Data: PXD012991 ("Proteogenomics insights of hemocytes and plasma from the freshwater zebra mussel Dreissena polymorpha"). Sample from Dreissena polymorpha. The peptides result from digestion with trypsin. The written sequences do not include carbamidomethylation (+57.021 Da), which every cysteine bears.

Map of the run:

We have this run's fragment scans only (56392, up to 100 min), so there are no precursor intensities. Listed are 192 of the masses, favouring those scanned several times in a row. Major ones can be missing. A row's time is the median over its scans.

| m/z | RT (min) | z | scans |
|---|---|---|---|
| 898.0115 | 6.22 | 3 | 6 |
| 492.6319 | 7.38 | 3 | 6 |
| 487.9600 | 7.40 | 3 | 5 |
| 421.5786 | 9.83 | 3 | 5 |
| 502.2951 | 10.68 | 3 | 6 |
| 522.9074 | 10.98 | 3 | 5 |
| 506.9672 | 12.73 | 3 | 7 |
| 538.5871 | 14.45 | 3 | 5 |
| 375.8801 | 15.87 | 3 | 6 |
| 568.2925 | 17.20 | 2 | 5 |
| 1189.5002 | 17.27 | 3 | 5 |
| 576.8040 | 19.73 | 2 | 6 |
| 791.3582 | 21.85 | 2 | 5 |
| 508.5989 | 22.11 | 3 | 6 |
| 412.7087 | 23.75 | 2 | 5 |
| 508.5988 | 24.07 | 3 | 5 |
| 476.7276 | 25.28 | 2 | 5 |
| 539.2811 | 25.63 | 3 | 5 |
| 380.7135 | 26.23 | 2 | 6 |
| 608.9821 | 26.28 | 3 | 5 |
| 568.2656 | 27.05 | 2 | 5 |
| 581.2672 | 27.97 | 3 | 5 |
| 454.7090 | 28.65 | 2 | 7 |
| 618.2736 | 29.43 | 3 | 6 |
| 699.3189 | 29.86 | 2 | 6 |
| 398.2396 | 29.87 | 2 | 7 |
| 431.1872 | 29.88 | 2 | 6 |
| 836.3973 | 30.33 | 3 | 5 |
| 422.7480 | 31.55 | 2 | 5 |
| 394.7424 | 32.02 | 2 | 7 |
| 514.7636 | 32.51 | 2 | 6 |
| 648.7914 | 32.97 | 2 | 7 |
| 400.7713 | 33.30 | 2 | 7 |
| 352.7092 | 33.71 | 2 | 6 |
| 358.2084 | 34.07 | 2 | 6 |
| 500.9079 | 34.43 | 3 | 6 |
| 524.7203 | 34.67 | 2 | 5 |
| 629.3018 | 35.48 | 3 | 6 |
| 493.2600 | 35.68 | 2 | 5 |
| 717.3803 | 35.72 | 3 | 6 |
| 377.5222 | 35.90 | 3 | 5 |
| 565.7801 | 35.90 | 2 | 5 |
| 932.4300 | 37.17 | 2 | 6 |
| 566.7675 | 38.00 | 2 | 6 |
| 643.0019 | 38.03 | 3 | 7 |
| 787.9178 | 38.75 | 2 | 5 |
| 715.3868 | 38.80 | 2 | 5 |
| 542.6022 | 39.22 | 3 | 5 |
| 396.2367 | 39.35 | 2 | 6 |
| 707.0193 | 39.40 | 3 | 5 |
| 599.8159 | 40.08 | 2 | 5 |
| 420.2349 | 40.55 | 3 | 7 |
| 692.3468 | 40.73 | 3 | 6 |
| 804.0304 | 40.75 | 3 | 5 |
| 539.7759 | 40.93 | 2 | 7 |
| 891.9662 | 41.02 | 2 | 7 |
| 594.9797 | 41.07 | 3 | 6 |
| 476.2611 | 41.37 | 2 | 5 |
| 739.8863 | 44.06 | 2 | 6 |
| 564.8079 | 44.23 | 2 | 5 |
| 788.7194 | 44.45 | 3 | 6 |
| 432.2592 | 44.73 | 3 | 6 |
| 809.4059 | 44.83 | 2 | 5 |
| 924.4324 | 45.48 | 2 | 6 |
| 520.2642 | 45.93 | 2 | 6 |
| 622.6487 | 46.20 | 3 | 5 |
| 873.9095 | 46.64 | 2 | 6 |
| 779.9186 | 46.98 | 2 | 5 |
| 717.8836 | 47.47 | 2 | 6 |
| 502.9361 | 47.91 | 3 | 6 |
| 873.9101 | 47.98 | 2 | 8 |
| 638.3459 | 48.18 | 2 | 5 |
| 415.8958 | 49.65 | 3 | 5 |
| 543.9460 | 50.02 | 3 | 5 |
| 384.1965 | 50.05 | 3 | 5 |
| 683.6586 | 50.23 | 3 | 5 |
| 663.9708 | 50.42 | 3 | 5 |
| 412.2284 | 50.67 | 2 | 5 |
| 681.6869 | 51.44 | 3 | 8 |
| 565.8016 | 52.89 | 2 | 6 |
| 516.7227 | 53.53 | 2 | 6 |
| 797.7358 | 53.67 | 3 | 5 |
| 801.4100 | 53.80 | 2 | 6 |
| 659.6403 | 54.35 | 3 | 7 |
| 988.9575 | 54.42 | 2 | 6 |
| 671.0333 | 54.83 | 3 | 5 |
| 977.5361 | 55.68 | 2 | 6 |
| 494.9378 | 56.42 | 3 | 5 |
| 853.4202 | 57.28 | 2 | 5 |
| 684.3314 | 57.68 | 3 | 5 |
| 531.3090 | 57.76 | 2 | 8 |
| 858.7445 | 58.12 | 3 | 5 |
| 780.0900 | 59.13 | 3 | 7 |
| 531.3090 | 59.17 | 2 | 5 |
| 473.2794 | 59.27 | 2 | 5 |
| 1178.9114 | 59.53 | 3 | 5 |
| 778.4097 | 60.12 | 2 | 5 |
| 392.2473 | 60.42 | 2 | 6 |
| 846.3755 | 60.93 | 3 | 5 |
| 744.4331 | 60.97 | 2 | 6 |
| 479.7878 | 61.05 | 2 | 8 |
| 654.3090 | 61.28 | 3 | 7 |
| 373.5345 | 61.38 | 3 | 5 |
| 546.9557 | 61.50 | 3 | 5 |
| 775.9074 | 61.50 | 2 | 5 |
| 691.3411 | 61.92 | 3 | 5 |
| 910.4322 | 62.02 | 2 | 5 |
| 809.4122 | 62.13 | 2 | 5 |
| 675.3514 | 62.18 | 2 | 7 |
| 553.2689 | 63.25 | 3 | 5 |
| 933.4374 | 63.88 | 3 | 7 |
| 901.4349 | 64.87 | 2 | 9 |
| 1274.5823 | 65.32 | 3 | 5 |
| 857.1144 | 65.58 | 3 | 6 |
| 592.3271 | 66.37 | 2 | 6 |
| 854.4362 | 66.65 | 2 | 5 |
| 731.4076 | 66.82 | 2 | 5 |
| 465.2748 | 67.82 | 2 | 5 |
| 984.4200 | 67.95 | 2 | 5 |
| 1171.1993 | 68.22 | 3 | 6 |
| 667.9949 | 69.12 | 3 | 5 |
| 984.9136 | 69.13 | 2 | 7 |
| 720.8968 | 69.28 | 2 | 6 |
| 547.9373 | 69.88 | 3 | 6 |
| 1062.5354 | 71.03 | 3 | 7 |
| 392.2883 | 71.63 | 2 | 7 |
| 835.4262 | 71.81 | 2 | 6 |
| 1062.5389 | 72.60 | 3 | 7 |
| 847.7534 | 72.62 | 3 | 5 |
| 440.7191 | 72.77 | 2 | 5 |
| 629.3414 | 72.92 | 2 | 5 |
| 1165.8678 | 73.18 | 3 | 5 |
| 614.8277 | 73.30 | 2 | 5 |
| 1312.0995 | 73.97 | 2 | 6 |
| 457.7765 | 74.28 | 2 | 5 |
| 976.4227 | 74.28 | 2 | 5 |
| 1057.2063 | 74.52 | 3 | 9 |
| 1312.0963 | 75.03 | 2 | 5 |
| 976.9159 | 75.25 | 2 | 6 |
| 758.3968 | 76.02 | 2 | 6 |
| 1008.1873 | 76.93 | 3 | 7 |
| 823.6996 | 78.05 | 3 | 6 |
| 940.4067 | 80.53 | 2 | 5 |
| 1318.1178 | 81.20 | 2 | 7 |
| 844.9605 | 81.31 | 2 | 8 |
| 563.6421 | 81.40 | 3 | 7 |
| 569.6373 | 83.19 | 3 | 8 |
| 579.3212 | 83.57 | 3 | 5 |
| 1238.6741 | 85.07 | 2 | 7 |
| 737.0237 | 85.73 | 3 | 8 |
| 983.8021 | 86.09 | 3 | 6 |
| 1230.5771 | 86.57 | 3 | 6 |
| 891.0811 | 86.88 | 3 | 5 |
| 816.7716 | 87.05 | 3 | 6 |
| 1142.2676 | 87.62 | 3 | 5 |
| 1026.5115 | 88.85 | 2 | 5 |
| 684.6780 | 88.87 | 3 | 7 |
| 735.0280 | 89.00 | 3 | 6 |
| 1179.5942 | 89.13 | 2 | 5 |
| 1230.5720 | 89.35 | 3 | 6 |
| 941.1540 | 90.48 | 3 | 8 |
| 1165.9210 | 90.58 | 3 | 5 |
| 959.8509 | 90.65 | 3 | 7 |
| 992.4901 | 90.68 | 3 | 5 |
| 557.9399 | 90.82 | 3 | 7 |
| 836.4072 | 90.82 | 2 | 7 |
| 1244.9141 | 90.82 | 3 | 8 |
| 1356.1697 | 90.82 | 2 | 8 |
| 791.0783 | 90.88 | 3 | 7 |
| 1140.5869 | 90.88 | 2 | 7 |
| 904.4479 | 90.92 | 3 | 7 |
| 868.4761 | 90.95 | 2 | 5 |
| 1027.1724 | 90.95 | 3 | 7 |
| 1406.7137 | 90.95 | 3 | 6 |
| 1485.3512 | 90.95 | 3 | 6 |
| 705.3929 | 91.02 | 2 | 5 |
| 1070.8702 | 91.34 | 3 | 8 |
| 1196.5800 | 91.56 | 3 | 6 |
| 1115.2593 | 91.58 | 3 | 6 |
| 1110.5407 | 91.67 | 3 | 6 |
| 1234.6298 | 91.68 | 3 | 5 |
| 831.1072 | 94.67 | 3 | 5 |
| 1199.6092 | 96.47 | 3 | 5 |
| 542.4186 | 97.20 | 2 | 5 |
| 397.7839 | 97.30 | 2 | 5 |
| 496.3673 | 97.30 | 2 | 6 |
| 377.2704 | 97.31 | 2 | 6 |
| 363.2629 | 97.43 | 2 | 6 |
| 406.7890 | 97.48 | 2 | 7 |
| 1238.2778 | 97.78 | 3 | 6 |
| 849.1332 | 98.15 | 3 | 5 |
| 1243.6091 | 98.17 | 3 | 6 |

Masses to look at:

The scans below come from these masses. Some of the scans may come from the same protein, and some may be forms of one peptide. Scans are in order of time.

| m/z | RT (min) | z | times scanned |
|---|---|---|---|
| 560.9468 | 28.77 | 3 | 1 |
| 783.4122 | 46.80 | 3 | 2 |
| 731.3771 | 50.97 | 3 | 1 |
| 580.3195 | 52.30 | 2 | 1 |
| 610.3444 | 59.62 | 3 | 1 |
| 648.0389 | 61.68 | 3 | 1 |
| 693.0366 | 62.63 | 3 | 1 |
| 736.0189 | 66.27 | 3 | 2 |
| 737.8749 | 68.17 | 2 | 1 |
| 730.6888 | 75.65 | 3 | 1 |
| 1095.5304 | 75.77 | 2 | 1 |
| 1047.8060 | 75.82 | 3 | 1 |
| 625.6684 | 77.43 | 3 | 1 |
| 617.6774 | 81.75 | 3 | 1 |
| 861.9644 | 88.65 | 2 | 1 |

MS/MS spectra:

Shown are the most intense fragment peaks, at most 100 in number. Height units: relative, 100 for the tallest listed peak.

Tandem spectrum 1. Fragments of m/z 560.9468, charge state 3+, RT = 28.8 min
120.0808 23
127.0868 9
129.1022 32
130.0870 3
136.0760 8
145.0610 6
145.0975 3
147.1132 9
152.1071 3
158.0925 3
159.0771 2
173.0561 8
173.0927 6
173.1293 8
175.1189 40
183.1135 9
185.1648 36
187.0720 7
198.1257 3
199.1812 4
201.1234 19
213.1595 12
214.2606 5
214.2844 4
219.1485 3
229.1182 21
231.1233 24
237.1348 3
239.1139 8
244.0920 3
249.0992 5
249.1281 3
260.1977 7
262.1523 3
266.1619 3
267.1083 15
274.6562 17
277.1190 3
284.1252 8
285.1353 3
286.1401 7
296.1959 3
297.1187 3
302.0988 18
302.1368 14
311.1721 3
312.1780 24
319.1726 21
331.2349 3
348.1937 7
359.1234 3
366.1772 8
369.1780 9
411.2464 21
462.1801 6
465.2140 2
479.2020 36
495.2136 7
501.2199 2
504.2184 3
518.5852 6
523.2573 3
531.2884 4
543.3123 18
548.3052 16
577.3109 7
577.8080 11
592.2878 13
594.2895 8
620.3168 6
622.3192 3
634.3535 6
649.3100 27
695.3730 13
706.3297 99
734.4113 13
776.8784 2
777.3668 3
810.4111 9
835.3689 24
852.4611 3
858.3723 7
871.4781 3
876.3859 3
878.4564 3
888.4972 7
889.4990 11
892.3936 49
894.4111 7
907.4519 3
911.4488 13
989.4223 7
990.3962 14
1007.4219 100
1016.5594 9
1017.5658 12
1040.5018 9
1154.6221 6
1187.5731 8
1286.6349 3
Candidate sequences:
1) KHEVFETDFHVHR, high
What each peak is:
y1 175.12
y2 312.18
y3 411.25
y4 548.31
y4²⁺ 274.66
y5 695.37
y5²⁺ 348.19
y6 810.41
y7 911.45
y8 1040.50
y9 1187.57
y9²⁺ 594.29
y10 1286.63
y12²⁺ 776.88
b2 266.16
y1-NH3 158.09
y4-NH3 531.29
y7-NH3 894.41
immonium F 120.08

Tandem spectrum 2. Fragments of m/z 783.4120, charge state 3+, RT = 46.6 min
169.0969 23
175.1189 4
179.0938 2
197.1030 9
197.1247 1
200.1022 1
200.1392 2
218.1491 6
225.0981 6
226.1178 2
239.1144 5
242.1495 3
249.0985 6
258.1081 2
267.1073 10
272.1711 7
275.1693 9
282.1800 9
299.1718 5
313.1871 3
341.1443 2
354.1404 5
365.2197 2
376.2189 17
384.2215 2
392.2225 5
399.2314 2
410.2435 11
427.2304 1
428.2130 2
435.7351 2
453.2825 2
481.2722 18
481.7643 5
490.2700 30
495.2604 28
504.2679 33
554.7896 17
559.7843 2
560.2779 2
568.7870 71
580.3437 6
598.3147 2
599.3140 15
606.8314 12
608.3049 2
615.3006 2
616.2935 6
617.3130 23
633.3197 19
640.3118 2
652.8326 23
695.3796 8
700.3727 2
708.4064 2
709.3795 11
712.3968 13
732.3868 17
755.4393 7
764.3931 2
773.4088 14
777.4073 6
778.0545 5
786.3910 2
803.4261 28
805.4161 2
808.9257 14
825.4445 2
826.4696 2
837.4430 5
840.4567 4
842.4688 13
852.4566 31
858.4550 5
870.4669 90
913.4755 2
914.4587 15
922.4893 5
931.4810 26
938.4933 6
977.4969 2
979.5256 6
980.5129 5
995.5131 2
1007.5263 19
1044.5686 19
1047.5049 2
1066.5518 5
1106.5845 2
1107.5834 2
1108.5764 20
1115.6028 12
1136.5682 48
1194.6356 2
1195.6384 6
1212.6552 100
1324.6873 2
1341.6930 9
Candidate sequences:
1) RLEAELASHEPAIQAVQETGAK, high
What each peak is:
y2 218.15
y3 275.17
y4 376.22
y6 633.32
y7 732.39
y8 803.43
y9 931.48
y10 1044.57
y11 1115.60
y12 1212.66
y12²⁺ 606.83
y13 1341.69
b3 399.23
b5 599.31
b6 712.40
b7²⁺ 392.22
b8 870.47
b8²⁺ 435.74
b9 1007.53
b9²⁺ 504.27
b10 1136.57
b10²⁺ 568.79
b11²⁺ 617.31
b12²⁺ 652.83
b13²⁺ 709.38
b14²⁺ 773.41
b15²⁺ 808.93
b16²⁺ 858.46
b17²⁺ 922.49
y2-H2O 200.14
y6-NH3 616.29
y8-NH3 786.39
y9-H2O 913.48
y9-NH3 914.46
y12-H2O 1194.64
y12-NH3 1195.64
y12-NH3²⁺ 598.31
b8-H2O 852.46
b9-H2O²⁺ 495.26
b10-H2O²⁺ 559.78
b10-NH3²⁺ 560.28
b11-H2O²⁺ 608.30
b13-H2O²⁺ 700.37
b14-H2O²⁺ 764.39
a8 842.47
a9 979.53
a10 1108.58
p-H2O³⁺ 777.41
internal PA 169.10
internal SH-CO 197.10
internal QA 200.10
internal SH 225.10
internal HE-CO 239.11
internal IQ 242.15
internal HE-H2O 249.10
internal QE 258.11
internal HE 267.11
internal PAI 282.18
internal QAV 299.17
internal AIQ 313.19
internal SHE 354.14
internal AIQA 384.22
internal QAVQ 427.23
internal AVQE 428.21
internal PAIQAV 580.34

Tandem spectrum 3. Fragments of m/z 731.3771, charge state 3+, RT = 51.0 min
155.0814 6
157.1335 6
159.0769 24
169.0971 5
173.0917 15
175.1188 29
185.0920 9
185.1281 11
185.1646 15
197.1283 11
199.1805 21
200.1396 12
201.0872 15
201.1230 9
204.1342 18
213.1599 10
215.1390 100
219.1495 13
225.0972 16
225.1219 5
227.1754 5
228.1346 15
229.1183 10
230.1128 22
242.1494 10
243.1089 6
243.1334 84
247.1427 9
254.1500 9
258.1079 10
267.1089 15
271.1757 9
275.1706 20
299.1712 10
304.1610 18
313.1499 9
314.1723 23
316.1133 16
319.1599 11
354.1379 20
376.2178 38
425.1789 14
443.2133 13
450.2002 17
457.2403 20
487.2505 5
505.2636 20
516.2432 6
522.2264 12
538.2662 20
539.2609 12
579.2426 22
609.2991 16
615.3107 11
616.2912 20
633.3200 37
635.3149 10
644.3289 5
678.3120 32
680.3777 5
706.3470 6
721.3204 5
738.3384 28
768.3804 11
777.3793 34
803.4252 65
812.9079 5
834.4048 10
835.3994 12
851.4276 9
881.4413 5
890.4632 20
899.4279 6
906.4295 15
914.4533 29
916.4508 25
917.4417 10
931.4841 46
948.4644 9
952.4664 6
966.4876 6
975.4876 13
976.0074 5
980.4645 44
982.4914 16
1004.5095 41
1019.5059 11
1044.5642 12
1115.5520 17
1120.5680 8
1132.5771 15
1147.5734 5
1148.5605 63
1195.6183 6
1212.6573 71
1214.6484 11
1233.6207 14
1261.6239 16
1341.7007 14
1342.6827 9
Compared with scan 2, this peptide measures about 156.10 Da lighter. Recurring here: that scan's y3, y4, y6, y8, y9, y10, y12 and y13. Moved by the same mass, divided by the ion's charge: scan 2's b3 to 243.13 (b2 here), b5 to 443.21 (b4 here), b9 to 851.43 (b8 here), b10 to 980.46 (b9 here), b11²⁺ to 539.26 (b10²⁺ here).
Candidate sequences:
1) LEAELASHEPAIQAVQETGAK, high
What each peak is:
y3 275.17
y4 376.22
y5 505.26
y6 633.32
y8 803.43
y9 931.48
y10 1044.56
y12 1212.66
y13 1341.70
y19²⁺ 975.49
b2 243.13
b3 314.17
b4 443.21
b8 851.43
b9 980.46
b10²⁺ 539.26
b11 1148.56
b12 1261.62
y2-H2O 200.14
y2-NH3 201.12
y5-H2O 487.25
y6-H2O 615.31
y6-NH3 616.29
y9-NH3 914.45
y9-H2O²⁺ 457.24
y12-NH3 1195.62
y19-H2O²⁺ 966.49
b2-H2O 225.12
a2 215.14
a9 952.47
a11 1120.57
internal LA-CO 157.13
internal AS 159.08
internal PA 169.10
internal EA-CO 173.09
internal LA 185.13
internal EA 201.09
internal SH 225.10
internal VQ 228.13
internal TGA 230.11
internal IQ 242.15
internal QE 258.11
internal HE 267.11
internal QAV 299.17
internal SHE 354.14
internal ASHE 425.18

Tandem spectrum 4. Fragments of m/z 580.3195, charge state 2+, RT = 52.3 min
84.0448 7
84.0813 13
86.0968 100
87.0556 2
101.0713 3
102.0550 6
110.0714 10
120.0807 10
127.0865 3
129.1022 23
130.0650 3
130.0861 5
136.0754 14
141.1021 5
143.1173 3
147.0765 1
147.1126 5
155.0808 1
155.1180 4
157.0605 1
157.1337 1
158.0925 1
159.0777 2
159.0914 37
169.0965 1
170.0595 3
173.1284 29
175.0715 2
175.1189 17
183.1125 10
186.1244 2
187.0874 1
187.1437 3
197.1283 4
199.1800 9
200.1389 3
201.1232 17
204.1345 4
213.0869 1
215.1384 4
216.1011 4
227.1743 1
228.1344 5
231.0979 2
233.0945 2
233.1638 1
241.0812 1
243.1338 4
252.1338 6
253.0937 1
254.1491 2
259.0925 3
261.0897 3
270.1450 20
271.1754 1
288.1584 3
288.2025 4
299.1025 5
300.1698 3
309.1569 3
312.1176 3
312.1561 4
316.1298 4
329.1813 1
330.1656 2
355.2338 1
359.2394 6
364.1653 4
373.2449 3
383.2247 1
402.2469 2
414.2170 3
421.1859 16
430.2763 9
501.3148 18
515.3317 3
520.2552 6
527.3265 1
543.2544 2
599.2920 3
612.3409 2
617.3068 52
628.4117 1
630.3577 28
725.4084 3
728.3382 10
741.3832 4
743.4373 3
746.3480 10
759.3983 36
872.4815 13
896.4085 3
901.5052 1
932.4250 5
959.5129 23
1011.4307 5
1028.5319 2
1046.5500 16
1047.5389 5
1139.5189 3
Candidate sequences:
1) LSSLEEAAALR, high
What each peak is:
y1 175.12
y2 288.20
y3 359.24
y4 430.28
y5 501.31
y6 630.36
y7 759.40
y8 872.48
y9 959.51
y10 1046.55
b2 201.12
b3 288.16
y1-NH3 158.09
y2-NH3 271.18
y6-H2O 612.34
y7-H2O 741.38
y10-H2O 1028.53
b2-H2O 183.11
b3-H2O 270.15
b4-H2O 383.22
a2 173.13
internal SS-CO 147.08
internal SS-H2O 157.06
internal SS 175.07
internal LE-CO 215.14
internal EE-CO 231.10
internal EE-H2O 241.08
internal LE 243.13
internal EE 259.09
internal SLE-H2O 312.16
internal SLE 330.17
immonium E-H2O 84.04
immonium L/I 86.10
immonium E 102.06
Probable co-eluting peptide: GGLWEPVGCGK/2 at m/z 580.28, with y1 147.11, y2 204.13, b3 228.13, y3 364.17, y4 421.19, y5 520.26, b5 543.25, y6 617.31, y7 746.35, y8 932.43

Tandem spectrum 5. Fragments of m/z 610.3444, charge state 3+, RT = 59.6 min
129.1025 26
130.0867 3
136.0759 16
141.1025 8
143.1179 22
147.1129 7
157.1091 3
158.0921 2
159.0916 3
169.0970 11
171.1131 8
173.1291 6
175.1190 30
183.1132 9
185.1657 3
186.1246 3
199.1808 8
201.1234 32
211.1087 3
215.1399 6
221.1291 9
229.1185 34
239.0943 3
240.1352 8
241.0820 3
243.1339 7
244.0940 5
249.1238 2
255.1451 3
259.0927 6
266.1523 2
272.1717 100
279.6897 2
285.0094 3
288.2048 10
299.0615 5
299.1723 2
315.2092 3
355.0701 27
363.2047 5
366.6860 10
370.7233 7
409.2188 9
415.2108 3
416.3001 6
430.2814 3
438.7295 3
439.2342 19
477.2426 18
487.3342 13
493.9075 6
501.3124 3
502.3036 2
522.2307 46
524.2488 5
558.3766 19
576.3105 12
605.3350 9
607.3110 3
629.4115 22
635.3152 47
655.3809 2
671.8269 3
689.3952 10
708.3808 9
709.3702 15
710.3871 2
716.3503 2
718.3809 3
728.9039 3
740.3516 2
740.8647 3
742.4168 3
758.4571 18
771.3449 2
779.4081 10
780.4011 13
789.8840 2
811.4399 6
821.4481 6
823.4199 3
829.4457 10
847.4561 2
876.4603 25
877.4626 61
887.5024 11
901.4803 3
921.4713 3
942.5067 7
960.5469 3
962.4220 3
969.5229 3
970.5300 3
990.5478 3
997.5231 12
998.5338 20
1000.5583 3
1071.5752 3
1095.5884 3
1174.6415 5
Candidate sequences:
1) GLQDKLSSLEEAAALRK, high
What each peak is:
y1 147.11
y3 416.30
y4 487.33
y5 558.38
y5²⁺ 279.69
y6 629.41
y6²⁺ 315.21
y7 758.46
y8 887.50
y11 1174.64
b2 171.11
b3 299.17
b6 655.38
b7 742.42
b8 829.45
b10 1071.58
y1-H2O 129.10
y1-NH3 130.09
y7-H2O²⁺ 370.72
y15-NH3²⁺ 821.45
b8-H2O 811.44
a2 143.12

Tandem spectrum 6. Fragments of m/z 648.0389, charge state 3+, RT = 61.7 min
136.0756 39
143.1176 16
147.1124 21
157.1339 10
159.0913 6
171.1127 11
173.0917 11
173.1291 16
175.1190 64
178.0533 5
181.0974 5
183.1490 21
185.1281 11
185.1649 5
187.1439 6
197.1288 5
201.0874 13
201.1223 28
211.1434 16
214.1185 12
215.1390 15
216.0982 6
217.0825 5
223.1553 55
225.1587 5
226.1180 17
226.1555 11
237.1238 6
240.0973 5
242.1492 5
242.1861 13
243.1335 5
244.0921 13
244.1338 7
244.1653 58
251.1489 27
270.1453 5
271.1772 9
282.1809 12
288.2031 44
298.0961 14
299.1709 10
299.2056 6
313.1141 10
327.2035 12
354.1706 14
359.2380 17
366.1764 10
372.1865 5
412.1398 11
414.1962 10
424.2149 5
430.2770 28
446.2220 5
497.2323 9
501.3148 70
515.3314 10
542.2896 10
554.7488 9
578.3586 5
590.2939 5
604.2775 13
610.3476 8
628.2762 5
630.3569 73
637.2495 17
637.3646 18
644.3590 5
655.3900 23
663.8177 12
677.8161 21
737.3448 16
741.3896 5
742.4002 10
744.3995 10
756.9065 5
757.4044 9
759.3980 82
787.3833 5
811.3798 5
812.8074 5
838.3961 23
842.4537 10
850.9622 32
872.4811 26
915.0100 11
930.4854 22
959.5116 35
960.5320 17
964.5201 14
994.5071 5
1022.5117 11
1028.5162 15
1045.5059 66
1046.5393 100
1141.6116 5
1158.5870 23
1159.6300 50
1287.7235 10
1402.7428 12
Against scan 4, the neutral mass is about 782.47 Da heavier. The peaks in common include scan 4's y3, y4, y5, y6, y7, y8, y9 and y10.
Candidate sequences:
1) IKGLQDKLSSLEEAAALR, high
What each peak is:
y1 175.12
y2 288.20
y3 359.24
y4 430.28
y5 501.31
y6 630.36
y7 759.40
y8 872.48
y9 959.51
y10 1046.54
y11 1159.63
y12 1287.72
y12²⁺ 644.36
y13 1402.74
y16²⁺ 850.96
y17²⁺ 915.01
b2 242.19
b3 299.21
b14²⁺ 756.91
y2-NH3 271.18
y7-H2O 741.39
y11-H2O 1141.61
y14-NH3²⁺ 757.40
y16-NH3²⁺ 842.45
b2-NH3 225.16
b3-NH3 282.18
b6-H2O 637.36
internal GL-CO 143.12
internal AL-CO 157.13
internal GL 171.11
internal EA-CO 173.09
internal LS-CO 173.13
internal AL 185.13
internal EA 201.09
internal LS 201.12
internal AAA 214.12
internal LE-CO 215.14
internal QD-CO 216.10
internal LQ 242.15
internal LE 243.13
internal QD 244.09
internal GLQ 299.17
internal AAAL 327.20
internal QDK 372.19
internal GLQD 414.20

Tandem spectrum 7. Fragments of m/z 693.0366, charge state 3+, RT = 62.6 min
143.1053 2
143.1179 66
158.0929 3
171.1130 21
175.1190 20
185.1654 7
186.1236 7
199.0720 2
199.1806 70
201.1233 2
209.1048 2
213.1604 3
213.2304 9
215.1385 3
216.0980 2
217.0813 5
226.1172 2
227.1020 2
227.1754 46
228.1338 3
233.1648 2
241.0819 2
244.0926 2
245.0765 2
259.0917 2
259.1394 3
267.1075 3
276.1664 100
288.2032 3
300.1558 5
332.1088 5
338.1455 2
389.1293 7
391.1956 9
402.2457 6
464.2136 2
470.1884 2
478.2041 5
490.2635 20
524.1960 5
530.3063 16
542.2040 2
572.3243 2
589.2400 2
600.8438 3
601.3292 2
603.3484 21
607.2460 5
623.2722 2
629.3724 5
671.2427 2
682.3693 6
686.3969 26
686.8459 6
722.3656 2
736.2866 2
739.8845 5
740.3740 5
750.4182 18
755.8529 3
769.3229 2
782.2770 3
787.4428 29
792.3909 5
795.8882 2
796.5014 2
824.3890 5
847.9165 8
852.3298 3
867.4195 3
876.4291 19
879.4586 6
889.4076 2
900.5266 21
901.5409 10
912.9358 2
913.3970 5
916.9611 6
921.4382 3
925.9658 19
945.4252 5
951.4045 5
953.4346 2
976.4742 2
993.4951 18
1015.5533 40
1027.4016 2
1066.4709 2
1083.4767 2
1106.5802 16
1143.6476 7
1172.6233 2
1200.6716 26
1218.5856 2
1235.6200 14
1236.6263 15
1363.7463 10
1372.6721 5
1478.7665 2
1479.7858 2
Candidate sequences:
1) LLVGSEDYGKDLTGVQNLR, high
What each peak is:
y1 175.12
y2 288.20
y3 402.25
y4 530.31
y5 629.37
y6 686.40
y7 787.44
y8 900.53
y9 1015.55
y10 1143.65
y10²⁺ 572.32
y11 1200.67
y11²⁺ 600.84
y12²⁺ 682.37
y13 1478.77
y13²⁺ 739.88
y15²⁺ 847.92
y16²⁺ 876.43
y17²⁺ 925.97
b2 227.18
y1-NH3 158.09
y14-NH3²⁺ 795.89
y16-H2O²⁺ 867.42
y17-H2O²⁺ 916.96
a2 199.18
internal LV-CO 185.17
internal GK 186.12
internal SE-H2O 199.07
internal LV 213.16
internal LT 215.14
internal SE 217.08
internal VQ 228.13
internal ED 245.08
internal SED 332.11
internal GSED 389.13
internal DYGK 464.21
Probable co-eluting peptide: GLEEGM[Oxidation]AHEINEFIVDTR/3 at m/z 692.66, with b2 171.11, y2 276.17, b3 300.16, y3 391.20, y4 490.26, y5 603.35, y6 750.42, y7 879.46, y8 993.50, b10 1083.48, y9 1106.58, y10 1235.62

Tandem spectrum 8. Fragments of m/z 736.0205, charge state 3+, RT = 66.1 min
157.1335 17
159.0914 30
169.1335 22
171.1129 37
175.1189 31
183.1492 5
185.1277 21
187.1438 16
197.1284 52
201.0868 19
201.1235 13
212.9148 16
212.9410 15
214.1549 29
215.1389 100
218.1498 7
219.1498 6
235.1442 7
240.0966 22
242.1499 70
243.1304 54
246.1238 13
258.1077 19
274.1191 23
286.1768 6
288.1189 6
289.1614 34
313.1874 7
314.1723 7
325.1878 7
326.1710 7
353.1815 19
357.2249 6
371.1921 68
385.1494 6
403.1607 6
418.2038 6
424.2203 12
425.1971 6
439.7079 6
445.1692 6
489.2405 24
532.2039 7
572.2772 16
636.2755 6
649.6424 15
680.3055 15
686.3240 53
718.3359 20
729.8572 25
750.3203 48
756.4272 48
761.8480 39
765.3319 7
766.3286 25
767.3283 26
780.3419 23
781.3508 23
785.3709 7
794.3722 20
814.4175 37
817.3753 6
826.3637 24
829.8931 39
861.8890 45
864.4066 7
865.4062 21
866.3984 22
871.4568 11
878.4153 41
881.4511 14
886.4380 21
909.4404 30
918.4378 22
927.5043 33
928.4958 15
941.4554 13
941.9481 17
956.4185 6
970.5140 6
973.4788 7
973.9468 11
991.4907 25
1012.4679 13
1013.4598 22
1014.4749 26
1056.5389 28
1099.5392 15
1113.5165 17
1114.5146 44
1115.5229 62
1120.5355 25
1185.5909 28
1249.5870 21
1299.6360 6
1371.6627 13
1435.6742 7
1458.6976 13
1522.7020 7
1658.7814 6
Candidate sequences:
1) LEQLAESWEELKNM[Oxidation]AENR, high
What each peak is:
y1 175.12
y2 289.16
y3 418.20
y4 489.24
y5 636.28
y6 750.32
y7 878.42
y7²⁺ 439.71
y8 991.49
y9 1120.54
y10 1249.59
y11 1435.67
y11²⁺ 718.34
y12 1522.70
y12²⁺ 761.85
y13²⁺ 826.36
y14²⁺ 861.89
y15²⁺ 918.44
b2 243.13
b3 371.19
y5-CH4SO 572.28
y6-CH4SO 686.32
y7-CH4SO 814.42
y8-CH4SO 927.50
y8-H2O 973.48
y9-CH4SO 1056.54
y10-CH4SO 1185.59
y11-CH4SO 1371.66
y12-CH4SO 1458.70
y13-CH4SO²⁺ 794.37
y13-H2O²⁺ 817.38
y14-CH4SO 1658.78
y14-CH4SO²⁺ 829.89
y15-CH4SO²⁺ 886.44
y15-H2O²⁺ 909.44
y16-NH3²⁺ 973.95
b3-H2O 353.18
a2 215.14
internal AES 288.12
internal QLA 313.19
internal LAE 314.17
internal ESW-H2O 385.15
internal ESW 403.16
internal WEE 445.17
internal ESWE 532.20
immonium W 159.09

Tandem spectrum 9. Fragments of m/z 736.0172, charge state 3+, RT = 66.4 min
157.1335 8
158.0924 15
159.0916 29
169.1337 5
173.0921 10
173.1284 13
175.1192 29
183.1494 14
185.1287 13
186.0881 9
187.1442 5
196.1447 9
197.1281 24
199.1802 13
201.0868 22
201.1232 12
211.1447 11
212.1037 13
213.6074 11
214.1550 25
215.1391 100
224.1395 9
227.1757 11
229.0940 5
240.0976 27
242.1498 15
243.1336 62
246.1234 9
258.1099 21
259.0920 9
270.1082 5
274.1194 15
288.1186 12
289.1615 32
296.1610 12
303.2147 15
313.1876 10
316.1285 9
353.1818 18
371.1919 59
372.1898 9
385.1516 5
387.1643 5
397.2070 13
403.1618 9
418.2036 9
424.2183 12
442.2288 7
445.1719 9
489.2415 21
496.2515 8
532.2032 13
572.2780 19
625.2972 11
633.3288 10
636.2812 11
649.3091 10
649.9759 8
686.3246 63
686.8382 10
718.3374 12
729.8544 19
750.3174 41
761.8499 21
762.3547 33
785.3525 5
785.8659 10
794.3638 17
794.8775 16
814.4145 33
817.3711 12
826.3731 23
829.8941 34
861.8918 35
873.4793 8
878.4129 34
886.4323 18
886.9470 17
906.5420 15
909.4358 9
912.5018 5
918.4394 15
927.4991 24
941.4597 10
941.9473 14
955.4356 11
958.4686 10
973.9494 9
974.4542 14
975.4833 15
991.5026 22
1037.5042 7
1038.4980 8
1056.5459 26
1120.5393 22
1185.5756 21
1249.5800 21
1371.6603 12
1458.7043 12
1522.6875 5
The same precursor as scan 8 and at about the same time. The peaks in common include that scan's y9, y10, y11²⁺, y12, y12²⁺, y13²⁺, y14²⁺ and y15²⁺.
Candidate sequences:
1) LEQLAESWEELKNM[Oxidation]AENR, high
What each peak is:
y1 175.12
y2 289.16
y3 418.20
y4 489.24
y5 636.28
y6 750.32
y7 878.41
y8 991.50
y8²⁺ 496.25
y9 1120.54
y10 1249.58
y10²⁺ 625.30
y11²⁺ 718.34
y12 1522.69
y12²⁺ 761.85
y13²⁺ 826.37
y14²⁺ 861.89
y15²⁺ 918.44
b2 243.13
b3 371.19
y1-NH3 158.09
y5-CH4SO 572.28
y6-CH4SO 686.32
y7-CH4SO 814.41
y8-CH4SO 927.50
y9-CH4SO 1056.55
y11-CH4SO 1371.66
y12-CH4SO 1458.70
y12-CH4SO²⁺ 729.85
y13-H2O²⁺ 817.37
y14-CH4SO²⁺ 829.89
y15-CH4SO²⁺ 886.43
y15-H2O²⁺ 909.44
y16-NH3²⁺ 973.95
b3-H2O 353.18
a2 215.14
internal LA-CO 157.13
internal AE-CO 173.09
internal LA 185.13
internal AE 201.09
internal QL-CO 214.16
internal EQ-H2O 240.10
internal QL 242.15
internal SW-CO 246.12
internal EQ 258.11
internal EE 259.09
internal AES-H2O 270.11
internal SW 274.12
internal AES 288.12
internal QLA 313.19
internal WE 316.13
internal ESW-H2O 385.15
internal ESW 403.16
internal EQLA 442.23
internal WEE 445.17
internal ESWE 532.20
immonium W 159.09
y12²⁺ M+1 762.35
y16-NH3²⁺ M+1 974.45

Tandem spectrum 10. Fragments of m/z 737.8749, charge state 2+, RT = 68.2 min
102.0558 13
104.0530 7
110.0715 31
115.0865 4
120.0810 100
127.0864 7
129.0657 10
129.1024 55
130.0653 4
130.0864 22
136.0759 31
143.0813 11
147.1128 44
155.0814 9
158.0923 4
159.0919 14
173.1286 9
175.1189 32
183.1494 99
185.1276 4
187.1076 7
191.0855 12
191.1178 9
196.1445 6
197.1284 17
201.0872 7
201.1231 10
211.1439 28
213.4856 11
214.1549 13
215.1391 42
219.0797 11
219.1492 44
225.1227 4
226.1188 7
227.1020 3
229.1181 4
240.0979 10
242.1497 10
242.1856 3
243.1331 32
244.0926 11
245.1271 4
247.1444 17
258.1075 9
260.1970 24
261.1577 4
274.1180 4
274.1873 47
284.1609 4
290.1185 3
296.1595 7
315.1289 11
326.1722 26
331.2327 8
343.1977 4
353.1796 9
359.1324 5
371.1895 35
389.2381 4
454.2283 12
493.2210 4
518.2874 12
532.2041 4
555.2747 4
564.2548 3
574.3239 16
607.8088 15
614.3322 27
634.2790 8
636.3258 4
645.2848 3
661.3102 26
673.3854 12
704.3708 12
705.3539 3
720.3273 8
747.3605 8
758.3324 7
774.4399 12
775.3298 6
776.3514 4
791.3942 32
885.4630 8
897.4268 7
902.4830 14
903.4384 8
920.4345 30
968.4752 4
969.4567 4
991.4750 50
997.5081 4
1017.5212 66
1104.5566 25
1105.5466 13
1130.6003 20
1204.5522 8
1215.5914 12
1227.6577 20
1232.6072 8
Against scan 9, this peptide measures about 731.29 Da lighter. The peaks in common include scan 9's b2 and b3. Moved by the same mass: scan 9's y7 to 147.11 (y1 here), y9 to 389.24 (y3 here), y10 to 518.29 (y4 here), y12 to 791.39 (y6 here).
Candidate sequences:
1) LEQLAESWEELK, high
What each peak is:
y1 147.11
y2 260.20
y3 389.24
y4 518.29
y5 704.37
y6 791.39
y7 920.43
y8 991.48
y9 1104.56
y10 1232.61
b2 243.13
b3 371.19
y1-H2O 129.10
y1-NH3 130.09
y2-H2O 242.19
y10-NH3 1215.59
y10-H2O²⁺ 607.81
b2-H2O 225.12
b3-H2O 353.18
a2 215.14
a3 343.20
internal ESWE 532.20
immonium E 102.06
immonium W 159.09
Probable co-eluting peptide: VFPIDQTVNEAIK/2 at m/z 737.40, with b2 247.14, y3 331.23, y6 673.39, y7 774.44, y9 1017.52, y10 1130.60, y11 1227.66

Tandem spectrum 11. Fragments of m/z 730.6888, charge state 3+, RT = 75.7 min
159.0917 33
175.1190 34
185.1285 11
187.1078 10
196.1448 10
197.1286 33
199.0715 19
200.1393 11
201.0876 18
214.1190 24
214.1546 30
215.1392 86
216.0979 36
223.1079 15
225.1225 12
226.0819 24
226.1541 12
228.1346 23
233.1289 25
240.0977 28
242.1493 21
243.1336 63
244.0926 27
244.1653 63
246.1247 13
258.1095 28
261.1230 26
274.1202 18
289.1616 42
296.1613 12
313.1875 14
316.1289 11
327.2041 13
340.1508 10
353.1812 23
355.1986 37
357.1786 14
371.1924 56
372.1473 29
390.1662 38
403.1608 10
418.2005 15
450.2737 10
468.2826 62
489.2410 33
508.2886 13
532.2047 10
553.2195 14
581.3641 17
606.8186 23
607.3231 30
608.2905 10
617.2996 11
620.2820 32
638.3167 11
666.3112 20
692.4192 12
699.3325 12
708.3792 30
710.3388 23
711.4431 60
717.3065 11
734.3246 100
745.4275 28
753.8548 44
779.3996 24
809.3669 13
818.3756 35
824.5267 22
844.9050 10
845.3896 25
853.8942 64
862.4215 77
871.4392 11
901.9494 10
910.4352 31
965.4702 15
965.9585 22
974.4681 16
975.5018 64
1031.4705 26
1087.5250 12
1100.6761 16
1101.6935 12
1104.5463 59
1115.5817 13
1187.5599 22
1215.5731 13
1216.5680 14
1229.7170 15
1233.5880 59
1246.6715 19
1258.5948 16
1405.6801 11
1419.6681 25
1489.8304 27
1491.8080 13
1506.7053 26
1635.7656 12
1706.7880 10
Against scan 9, this peptide measures about 15.99 Da lighter. Shared peaks include scan 9's b2, b3, y1, y2, y3 and y4. Shifted by that mass: that scan's y5 to 620.28, y6 to 734.32, y7 to 862.42, y8 to 975.50, y9 to 1104.55.
Candidate sequences:
1) LEQLAESWEELKNMAENR, high
What each peak is:
y1 175.12
y2 289.16
y3 418.20
y4 489.24
y5 620.28
y6 734.32
y7 862.42
y8 975.50
y9 1104.55
y10 1233.59
y10²⁺ 617.30
y11 1419.67
y11²⁺ 710.34
y12 1506.71
y12²⁺ 753.85
y13²⁺ 818.38
y14 1706.79
y14²⁺ 853.89
y15²⁺ 910.44
y16²⁺ 974.47
b2 243.13
b3 371.19
y7-NH3 845.39
y9-NH3 1087.53
y10-NH3 1216.57
y10-H2O²⁺ 608.29
y13-H2O²⁺ 809.37
y16-NH3²⁺ 965.96
b2-H2O 225.12
b3-H2O 353.18
a2 215.14
internal LA 185.13
internal AE 201.09
internal QL-CO 214.15
internal EQ-H2O 240.10
internal QL 242.15
internal SW-CO 246.12
internal EQ 258.11
internal SW 274.12
internal QLA 313.19
internal WE 316.13
internal ESW 403.16
internal ESWE 532.20
immonium W 159.09
Probable co-eluting peptide: NEQLDVPYEYLLPEKIPK/3 at m/z 730.06, with b2 244.09, y2 244.17, b6 699.33, y6 711.44, y7 824.53, y9 1100.68, y10 1229.72, y12 1489.83

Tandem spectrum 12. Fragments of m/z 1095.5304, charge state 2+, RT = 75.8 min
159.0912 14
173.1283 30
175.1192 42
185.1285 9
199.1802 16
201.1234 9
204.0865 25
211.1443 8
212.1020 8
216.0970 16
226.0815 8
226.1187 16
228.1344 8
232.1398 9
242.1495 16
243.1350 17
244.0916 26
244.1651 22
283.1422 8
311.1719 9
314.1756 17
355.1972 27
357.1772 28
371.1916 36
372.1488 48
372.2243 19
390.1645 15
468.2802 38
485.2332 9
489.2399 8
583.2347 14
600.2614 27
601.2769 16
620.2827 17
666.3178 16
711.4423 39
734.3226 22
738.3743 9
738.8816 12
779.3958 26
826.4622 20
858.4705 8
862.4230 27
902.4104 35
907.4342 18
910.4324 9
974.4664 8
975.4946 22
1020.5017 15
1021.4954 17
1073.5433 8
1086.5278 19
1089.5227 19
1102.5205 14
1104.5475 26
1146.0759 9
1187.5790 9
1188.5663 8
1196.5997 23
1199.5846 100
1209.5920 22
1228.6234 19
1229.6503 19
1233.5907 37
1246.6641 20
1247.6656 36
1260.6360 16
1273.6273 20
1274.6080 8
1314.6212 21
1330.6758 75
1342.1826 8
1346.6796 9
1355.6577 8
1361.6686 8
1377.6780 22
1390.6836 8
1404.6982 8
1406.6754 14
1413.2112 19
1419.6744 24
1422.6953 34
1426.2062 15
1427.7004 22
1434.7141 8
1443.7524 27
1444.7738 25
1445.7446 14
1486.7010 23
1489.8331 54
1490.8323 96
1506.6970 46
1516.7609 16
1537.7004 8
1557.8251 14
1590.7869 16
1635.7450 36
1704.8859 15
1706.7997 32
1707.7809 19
The same neutral mass as scan 11, at another charge and at about the same time. Shared peaks include that scan's y8, y9, y10, y11, y12, y14, y15²⁺ and y16²⁺.
Candidate sequences:
1) LEQLAESWEELKNMAENR, high
What each peak is:
y1 175.12
y4 489.24
y5 620.28
y6 734.32
y7 862.42
y8 975.49
y9 1104.55
y10 1233.59
y11 1419.67
y12 1506.70
y13 1635.75
y14 1706.80
y15²⁺ 910.43
y16²⁺ 974.47
b2 243.14
b3 371.19
b9 1086.53
immonium W 159.09

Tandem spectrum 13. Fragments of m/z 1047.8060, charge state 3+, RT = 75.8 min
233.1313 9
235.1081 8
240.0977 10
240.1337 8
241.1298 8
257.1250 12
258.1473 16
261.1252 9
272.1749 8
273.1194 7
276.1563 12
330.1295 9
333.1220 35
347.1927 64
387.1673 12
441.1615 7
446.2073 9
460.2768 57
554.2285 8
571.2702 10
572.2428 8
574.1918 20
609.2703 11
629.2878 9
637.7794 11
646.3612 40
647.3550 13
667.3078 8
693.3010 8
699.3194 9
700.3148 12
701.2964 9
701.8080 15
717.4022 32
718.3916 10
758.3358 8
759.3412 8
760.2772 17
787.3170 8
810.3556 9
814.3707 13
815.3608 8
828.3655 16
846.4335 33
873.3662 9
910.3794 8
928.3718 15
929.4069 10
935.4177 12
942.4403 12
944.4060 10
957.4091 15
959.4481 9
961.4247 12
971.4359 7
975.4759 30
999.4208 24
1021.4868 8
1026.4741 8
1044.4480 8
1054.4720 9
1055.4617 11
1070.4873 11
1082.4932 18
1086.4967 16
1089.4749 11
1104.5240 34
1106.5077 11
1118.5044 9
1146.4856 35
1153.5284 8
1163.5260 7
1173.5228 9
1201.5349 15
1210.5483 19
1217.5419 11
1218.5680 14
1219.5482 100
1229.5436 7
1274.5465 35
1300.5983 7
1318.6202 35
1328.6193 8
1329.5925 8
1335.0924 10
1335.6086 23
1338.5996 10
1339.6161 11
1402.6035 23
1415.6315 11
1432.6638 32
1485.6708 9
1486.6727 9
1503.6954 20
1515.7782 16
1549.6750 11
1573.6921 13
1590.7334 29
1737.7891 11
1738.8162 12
Candidate sequences:
1) GQM[Oxidation]LEESHAFQQFSANVDEEEAWIAEK with an M+2 precursor, high
What each peak is:
y2 276.16
y3 347.19
y4 460.28
y5 646.36
y6 717.40
y7 846.43
y8 975.48
y9 1104.52
y10 1219.55
y11 1318.62
y12 1432.66
y13 1503.70
y14 1590.73
y15 1737.79
y19²⁺ 1106.51
y21²⁺ 1218.57
b3 333.12
b4 446.21
b8 928.37
b9 999.42
b10 1146.49
b11 1274.55
b11²⁺ 637.78
b12 1402.60
b12²⁺ 701.81
b13 1549.68
y2-H2O 258.15
y9-H2O 1086.50
y10-H2O 1201.53
y11-H2O 1300.60
y12-NH3 1415.63
y13-H2O 1485.67
y13-NH3 1486.67
y14-NH3 1573.69
y23-H2O²⁺ 1338.60
b8-H2O 910.38
b9-CH4SO 935.42
b10-CH4SO 1082.49
b11-CH4SO 1210.55
b12-NH3²⁺ 693.30
b14-NH3²⁺ 810.36
internal M[Oxidation]L-CO 233.13
internal FS 235.11
internal QQ 257.13
internal M[Oxidation]L 261.13
internal SAN 273.12
internal EEA 330.13
internal EAW 387.17

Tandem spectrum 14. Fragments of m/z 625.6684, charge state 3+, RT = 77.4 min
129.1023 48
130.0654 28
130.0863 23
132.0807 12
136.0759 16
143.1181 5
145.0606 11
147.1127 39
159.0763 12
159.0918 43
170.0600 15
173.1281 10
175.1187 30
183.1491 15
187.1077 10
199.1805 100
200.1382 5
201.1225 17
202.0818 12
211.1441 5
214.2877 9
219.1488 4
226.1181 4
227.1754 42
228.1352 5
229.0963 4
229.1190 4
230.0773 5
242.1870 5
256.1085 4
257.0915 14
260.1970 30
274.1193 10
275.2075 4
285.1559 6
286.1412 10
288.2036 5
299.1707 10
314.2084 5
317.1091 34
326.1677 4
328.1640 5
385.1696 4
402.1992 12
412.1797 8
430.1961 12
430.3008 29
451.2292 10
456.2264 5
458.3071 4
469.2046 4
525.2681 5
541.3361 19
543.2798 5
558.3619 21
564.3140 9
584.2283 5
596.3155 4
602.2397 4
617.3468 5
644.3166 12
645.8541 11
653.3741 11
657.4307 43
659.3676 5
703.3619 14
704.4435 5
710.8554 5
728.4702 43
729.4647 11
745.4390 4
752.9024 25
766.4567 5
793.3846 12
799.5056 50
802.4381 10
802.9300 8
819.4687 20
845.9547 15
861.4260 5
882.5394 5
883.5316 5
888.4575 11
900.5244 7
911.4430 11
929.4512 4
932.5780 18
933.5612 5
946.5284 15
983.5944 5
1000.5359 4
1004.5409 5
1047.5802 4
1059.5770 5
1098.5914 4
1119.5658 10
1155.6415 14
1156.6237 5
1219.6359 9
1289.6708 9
Candidate sequences:
1) LLSGGDLGDTM[Oxidation]AAVQGLLK, high
What each peak is:
y1 147.11
y2 260.20
y4 430.30
y5 558.36
y6 657.43
y7 728.47
y8 799.51
y9 946.53
y10 1047.58
y12 1219.64
b2 227.18
b3 314.21
b6 543.28
b10 929.45
y1-H2O 129.10
y1-NH3 130.09
y2-H2O 242.19
y5-NH3 541.34
y9-CH4SO 882.54
y10-CH4SO 983.59
y12-CH4SO 1155.64
b6-H2O 525.27
b10-H2O 911.44
a2 199.18
internal SGG 202.08
internal GGD 230.08
internal VQG 285.16
internal GDL 286.14
internal AVQ 299.17
internal SGGD 317.11

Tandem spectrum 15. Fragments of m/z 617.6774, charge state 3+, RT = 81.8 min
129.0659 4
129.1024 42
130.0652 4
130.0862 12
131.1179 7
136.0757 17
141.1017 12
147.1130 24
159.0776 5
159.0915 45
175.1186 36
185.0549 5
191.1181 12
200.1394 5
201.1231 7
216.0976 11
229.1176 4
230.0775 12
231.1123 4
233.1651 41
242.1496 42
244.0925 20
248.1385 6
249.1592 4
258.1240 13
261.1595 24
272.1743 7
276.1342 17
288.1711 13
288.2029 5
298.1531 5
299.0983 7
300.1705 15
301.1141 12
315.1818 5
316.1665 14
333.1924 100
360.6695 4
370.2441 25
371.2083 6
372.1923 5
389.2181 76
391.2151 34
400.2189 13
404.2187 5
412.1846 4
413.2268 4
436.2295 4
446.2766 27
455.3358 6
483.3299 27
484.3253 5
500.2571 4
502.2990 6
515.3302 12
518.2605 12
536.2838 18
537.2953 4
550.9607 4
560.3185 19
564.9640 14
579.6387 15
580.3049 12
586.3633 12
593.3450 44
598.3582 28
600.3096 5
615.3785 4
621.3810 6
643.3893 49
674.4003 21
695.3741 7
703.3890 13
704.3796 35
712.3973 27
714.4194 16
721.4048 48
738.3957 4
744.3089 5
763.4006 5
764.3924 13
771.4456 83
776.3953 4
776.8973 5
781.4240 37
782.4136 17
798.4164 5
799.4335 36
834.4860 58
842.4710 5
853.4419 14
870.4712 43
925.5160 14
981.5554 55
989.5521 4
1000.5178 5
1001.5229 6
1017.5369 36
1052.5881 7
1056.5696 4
Candidate sequences:
1) KAGLIDNSAFLQFIWK, high
What each peak is:
y1 147.11
y2 333.19
y3 446.28
y4 593.35
y5 721.40
y6 834.49
y7 981.56
y8 1052.59
b2 200.14
b4 370.24
b5 483.33
b6 598.36
b7 712.40
b8 799.43
b8²⁺ 400.22
b9 870.47
b10 1017.54
y1-H2O 129.10
y1-NH3 130.09
y2-H2O 315.18
y2-NH3 316.17
y5-NH3 704.38
b5-H2O²⁺ 233.17
b7-NH3 695.37
b8-H2O 781.42
b8-H2O²⁺ 391.22
b9-NH3 853.44
b10-NH3 1000.52
a5 455.34
a9 842.47
internal AG 129.07
internal SA 159.08
internal ID-CO 201.12
internal ID 229.12
internal DN 230.08
internal LQ 242.15
internal QF-CO 248.14
internal FL 261.16
internal IW-CO 272.17
internal QF 276.13
internal IW 300.17
internal FLQ 389.22
internal LQFI 502.30
internal FLQF 536.28
immonium W 159.09

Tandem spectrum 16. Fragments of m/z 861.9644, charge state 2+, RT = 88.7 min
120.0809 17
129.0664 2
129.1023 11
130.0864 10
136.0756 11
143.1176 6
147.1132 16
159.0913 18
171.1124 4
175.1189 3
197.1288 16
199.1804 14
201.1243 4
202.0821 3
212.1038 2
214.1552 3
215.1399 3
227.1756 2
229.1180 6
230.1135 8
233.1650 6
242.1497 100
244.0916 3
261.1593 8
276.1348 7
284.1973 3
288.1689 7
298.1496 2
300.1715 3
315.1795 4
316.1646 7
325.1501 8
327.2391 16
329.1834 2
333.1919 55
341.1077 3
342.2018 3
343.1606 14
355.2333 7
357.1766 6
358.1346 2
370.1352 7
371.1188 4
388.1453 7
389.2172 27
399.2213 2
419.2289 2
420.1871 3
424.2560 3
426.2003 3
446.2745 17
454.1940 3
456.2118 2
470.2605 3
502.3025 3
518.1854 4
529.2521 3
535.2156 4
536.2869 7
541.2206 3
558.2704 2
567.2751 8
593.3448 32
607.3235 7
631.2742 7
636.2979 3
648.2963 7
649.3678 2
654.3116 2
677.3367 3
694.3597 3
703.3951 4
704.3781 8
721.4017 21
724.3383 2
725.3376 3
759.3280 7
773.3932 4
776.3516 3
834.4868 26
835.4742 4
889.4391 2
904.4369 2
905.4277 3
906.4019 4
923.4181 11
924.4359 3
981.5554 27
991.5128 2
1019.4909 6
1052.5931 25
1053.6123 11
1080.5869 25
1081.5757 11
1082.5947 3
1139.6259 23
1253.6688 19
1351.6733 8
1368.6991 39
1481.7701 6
Against scan 15, this peptide measures about 128.10 Da lighter. Shared peaks include that scan's y1, y2, y3, y4, y5, y6, y7 and y8. Shifted by that mass: scan 15's b4 to 242.15 (b3 here), b5 to 355.23 (b4 here), b6 to 470.26 (b5 here), b10 to 889.44 (b9 here).
Candidate sequences:
1) AGLIDNSAFLQFIWK, high
What each peak is:
y1 147.11
y2 333.19
y3 446.27
y4 593.34
y5 721.40
y6 834.49
y7 981.56
y8 1052.59
y9 1139.63
y10 1253.67
y11 1368.70
y12 1481.77
b2 129.07
b3 242.15
b4 355.23
b5 470.26
b9 889.44
y1-H2O 129.10
y1-NH3 130.09
y2-H2O 315.18
y2-NH3 316.16
y5-NH3 704.38
y11-NH3 1351.67
b6-NH3 567.28
b7-NH3 654.31
a3 214.16
a4 327.24
internal GL-CO 143.12
internal GL 171.11
internal LI-CO 199.18
internal ID-CO 201.12
internal NS 202.08
internal LI 227.18
internal ID 229.12
internal FL-CO 233.17
internal FL 261.16
internal QF 276.13
internal GLI 284.20
internal IW 300.17
internal LID 342.20
internal IDN 343.16
internal DNSA 388.15
internal FLQ 389.22
internal GLID 399.22
internal SAFL 419.23
internal NSAF 420.19
internal LQFI 502.30
internal FLQF 536.29
immonium F 120.08
immonium W 159.09

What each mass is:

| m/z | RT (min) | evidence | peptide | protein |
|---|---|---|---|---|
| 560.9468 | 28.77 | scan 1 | KHEVFETDFHVHR | SH3 domain-containing protein (A0A9D3XYY4) |
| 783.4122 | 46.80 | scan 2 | RLEAELASHEPAIQAVQETGAK | SH3 domain-containing protein (A0A9D3XYY4) |
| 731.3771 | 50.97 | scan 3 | LEAELASHEPAIQAVQETGAK | SH3 domain-containing protein (A0A9D3XYY4) |
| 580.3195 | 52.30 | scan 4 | LSSLEEAAALR | SH3 domain-containing protein (A0A9D3XYY4) |
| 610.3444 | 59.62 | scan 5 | GLQDKLSSLEEAAALRK | SH3 domain-containing protein (A0A9D3XYY4) |
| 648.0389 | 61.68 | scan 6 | IKGLQDKLSSLEEAAALR | SH3 domain-containing protein (A0A9D3XYY4) |
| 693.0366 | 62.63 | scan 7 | LLVGSEDYGKDLTGVQNLR | SH3 domain-containing protein (A0A9D3XYY4) |
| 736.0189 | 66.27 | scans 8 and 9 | LEQLAESWEELKNM[Oxidation]AENR | SH3 domain-containing protein (A0A9D3XYY4) |
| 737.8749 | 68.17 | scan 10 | LEQLAESWEELK | SH3 domain-containing protein (A0A9D3XYY4) |
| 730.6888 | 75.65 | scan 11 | LEQLAESWEELKNMAENR | SH3 domain-containing protein (A0A9D3XYY4) |
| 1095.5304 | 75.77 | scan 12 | LEQLAESWEELKNMAENR | SH3 domain-containing protein (A0A9D3XYY4) |
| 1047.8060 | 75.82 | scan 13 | GQM[Oxidation]LEESHAFQQFSANVDEEEAWIAEK with an M+2 precursor | SH3 domain-containing protein (A0A9D3XYY4) |
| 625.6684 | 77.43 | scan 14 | LLSGGDLGDTM[Oxidation]AAVQGLLK | SH3 domain-containing protein (A0A9D3XYY4) |
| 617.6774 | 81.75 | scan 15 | KAGLIDNSAFLQFIWK | SH3 domain-containing protein (A0A9D3XYY4) |
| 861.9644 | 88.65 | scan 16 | AGLIDNSAFLQFIWK | SH3 domain-containing protein (A0A9D3XYY4) |

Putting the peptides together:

- Scans 1, 2, 3, 4, 5, 6, 7, 8, 9, 10, 11, 12, 13, 14, 15 and 16: 13 peptides of SH3 domain-containing protein (DPMN_194384, A0A9D3XYY4). These scans cover residues 1436-1454, 1459-1480, 1496-1540, 1543-1574 and 1602-1635 of its 1925 residues.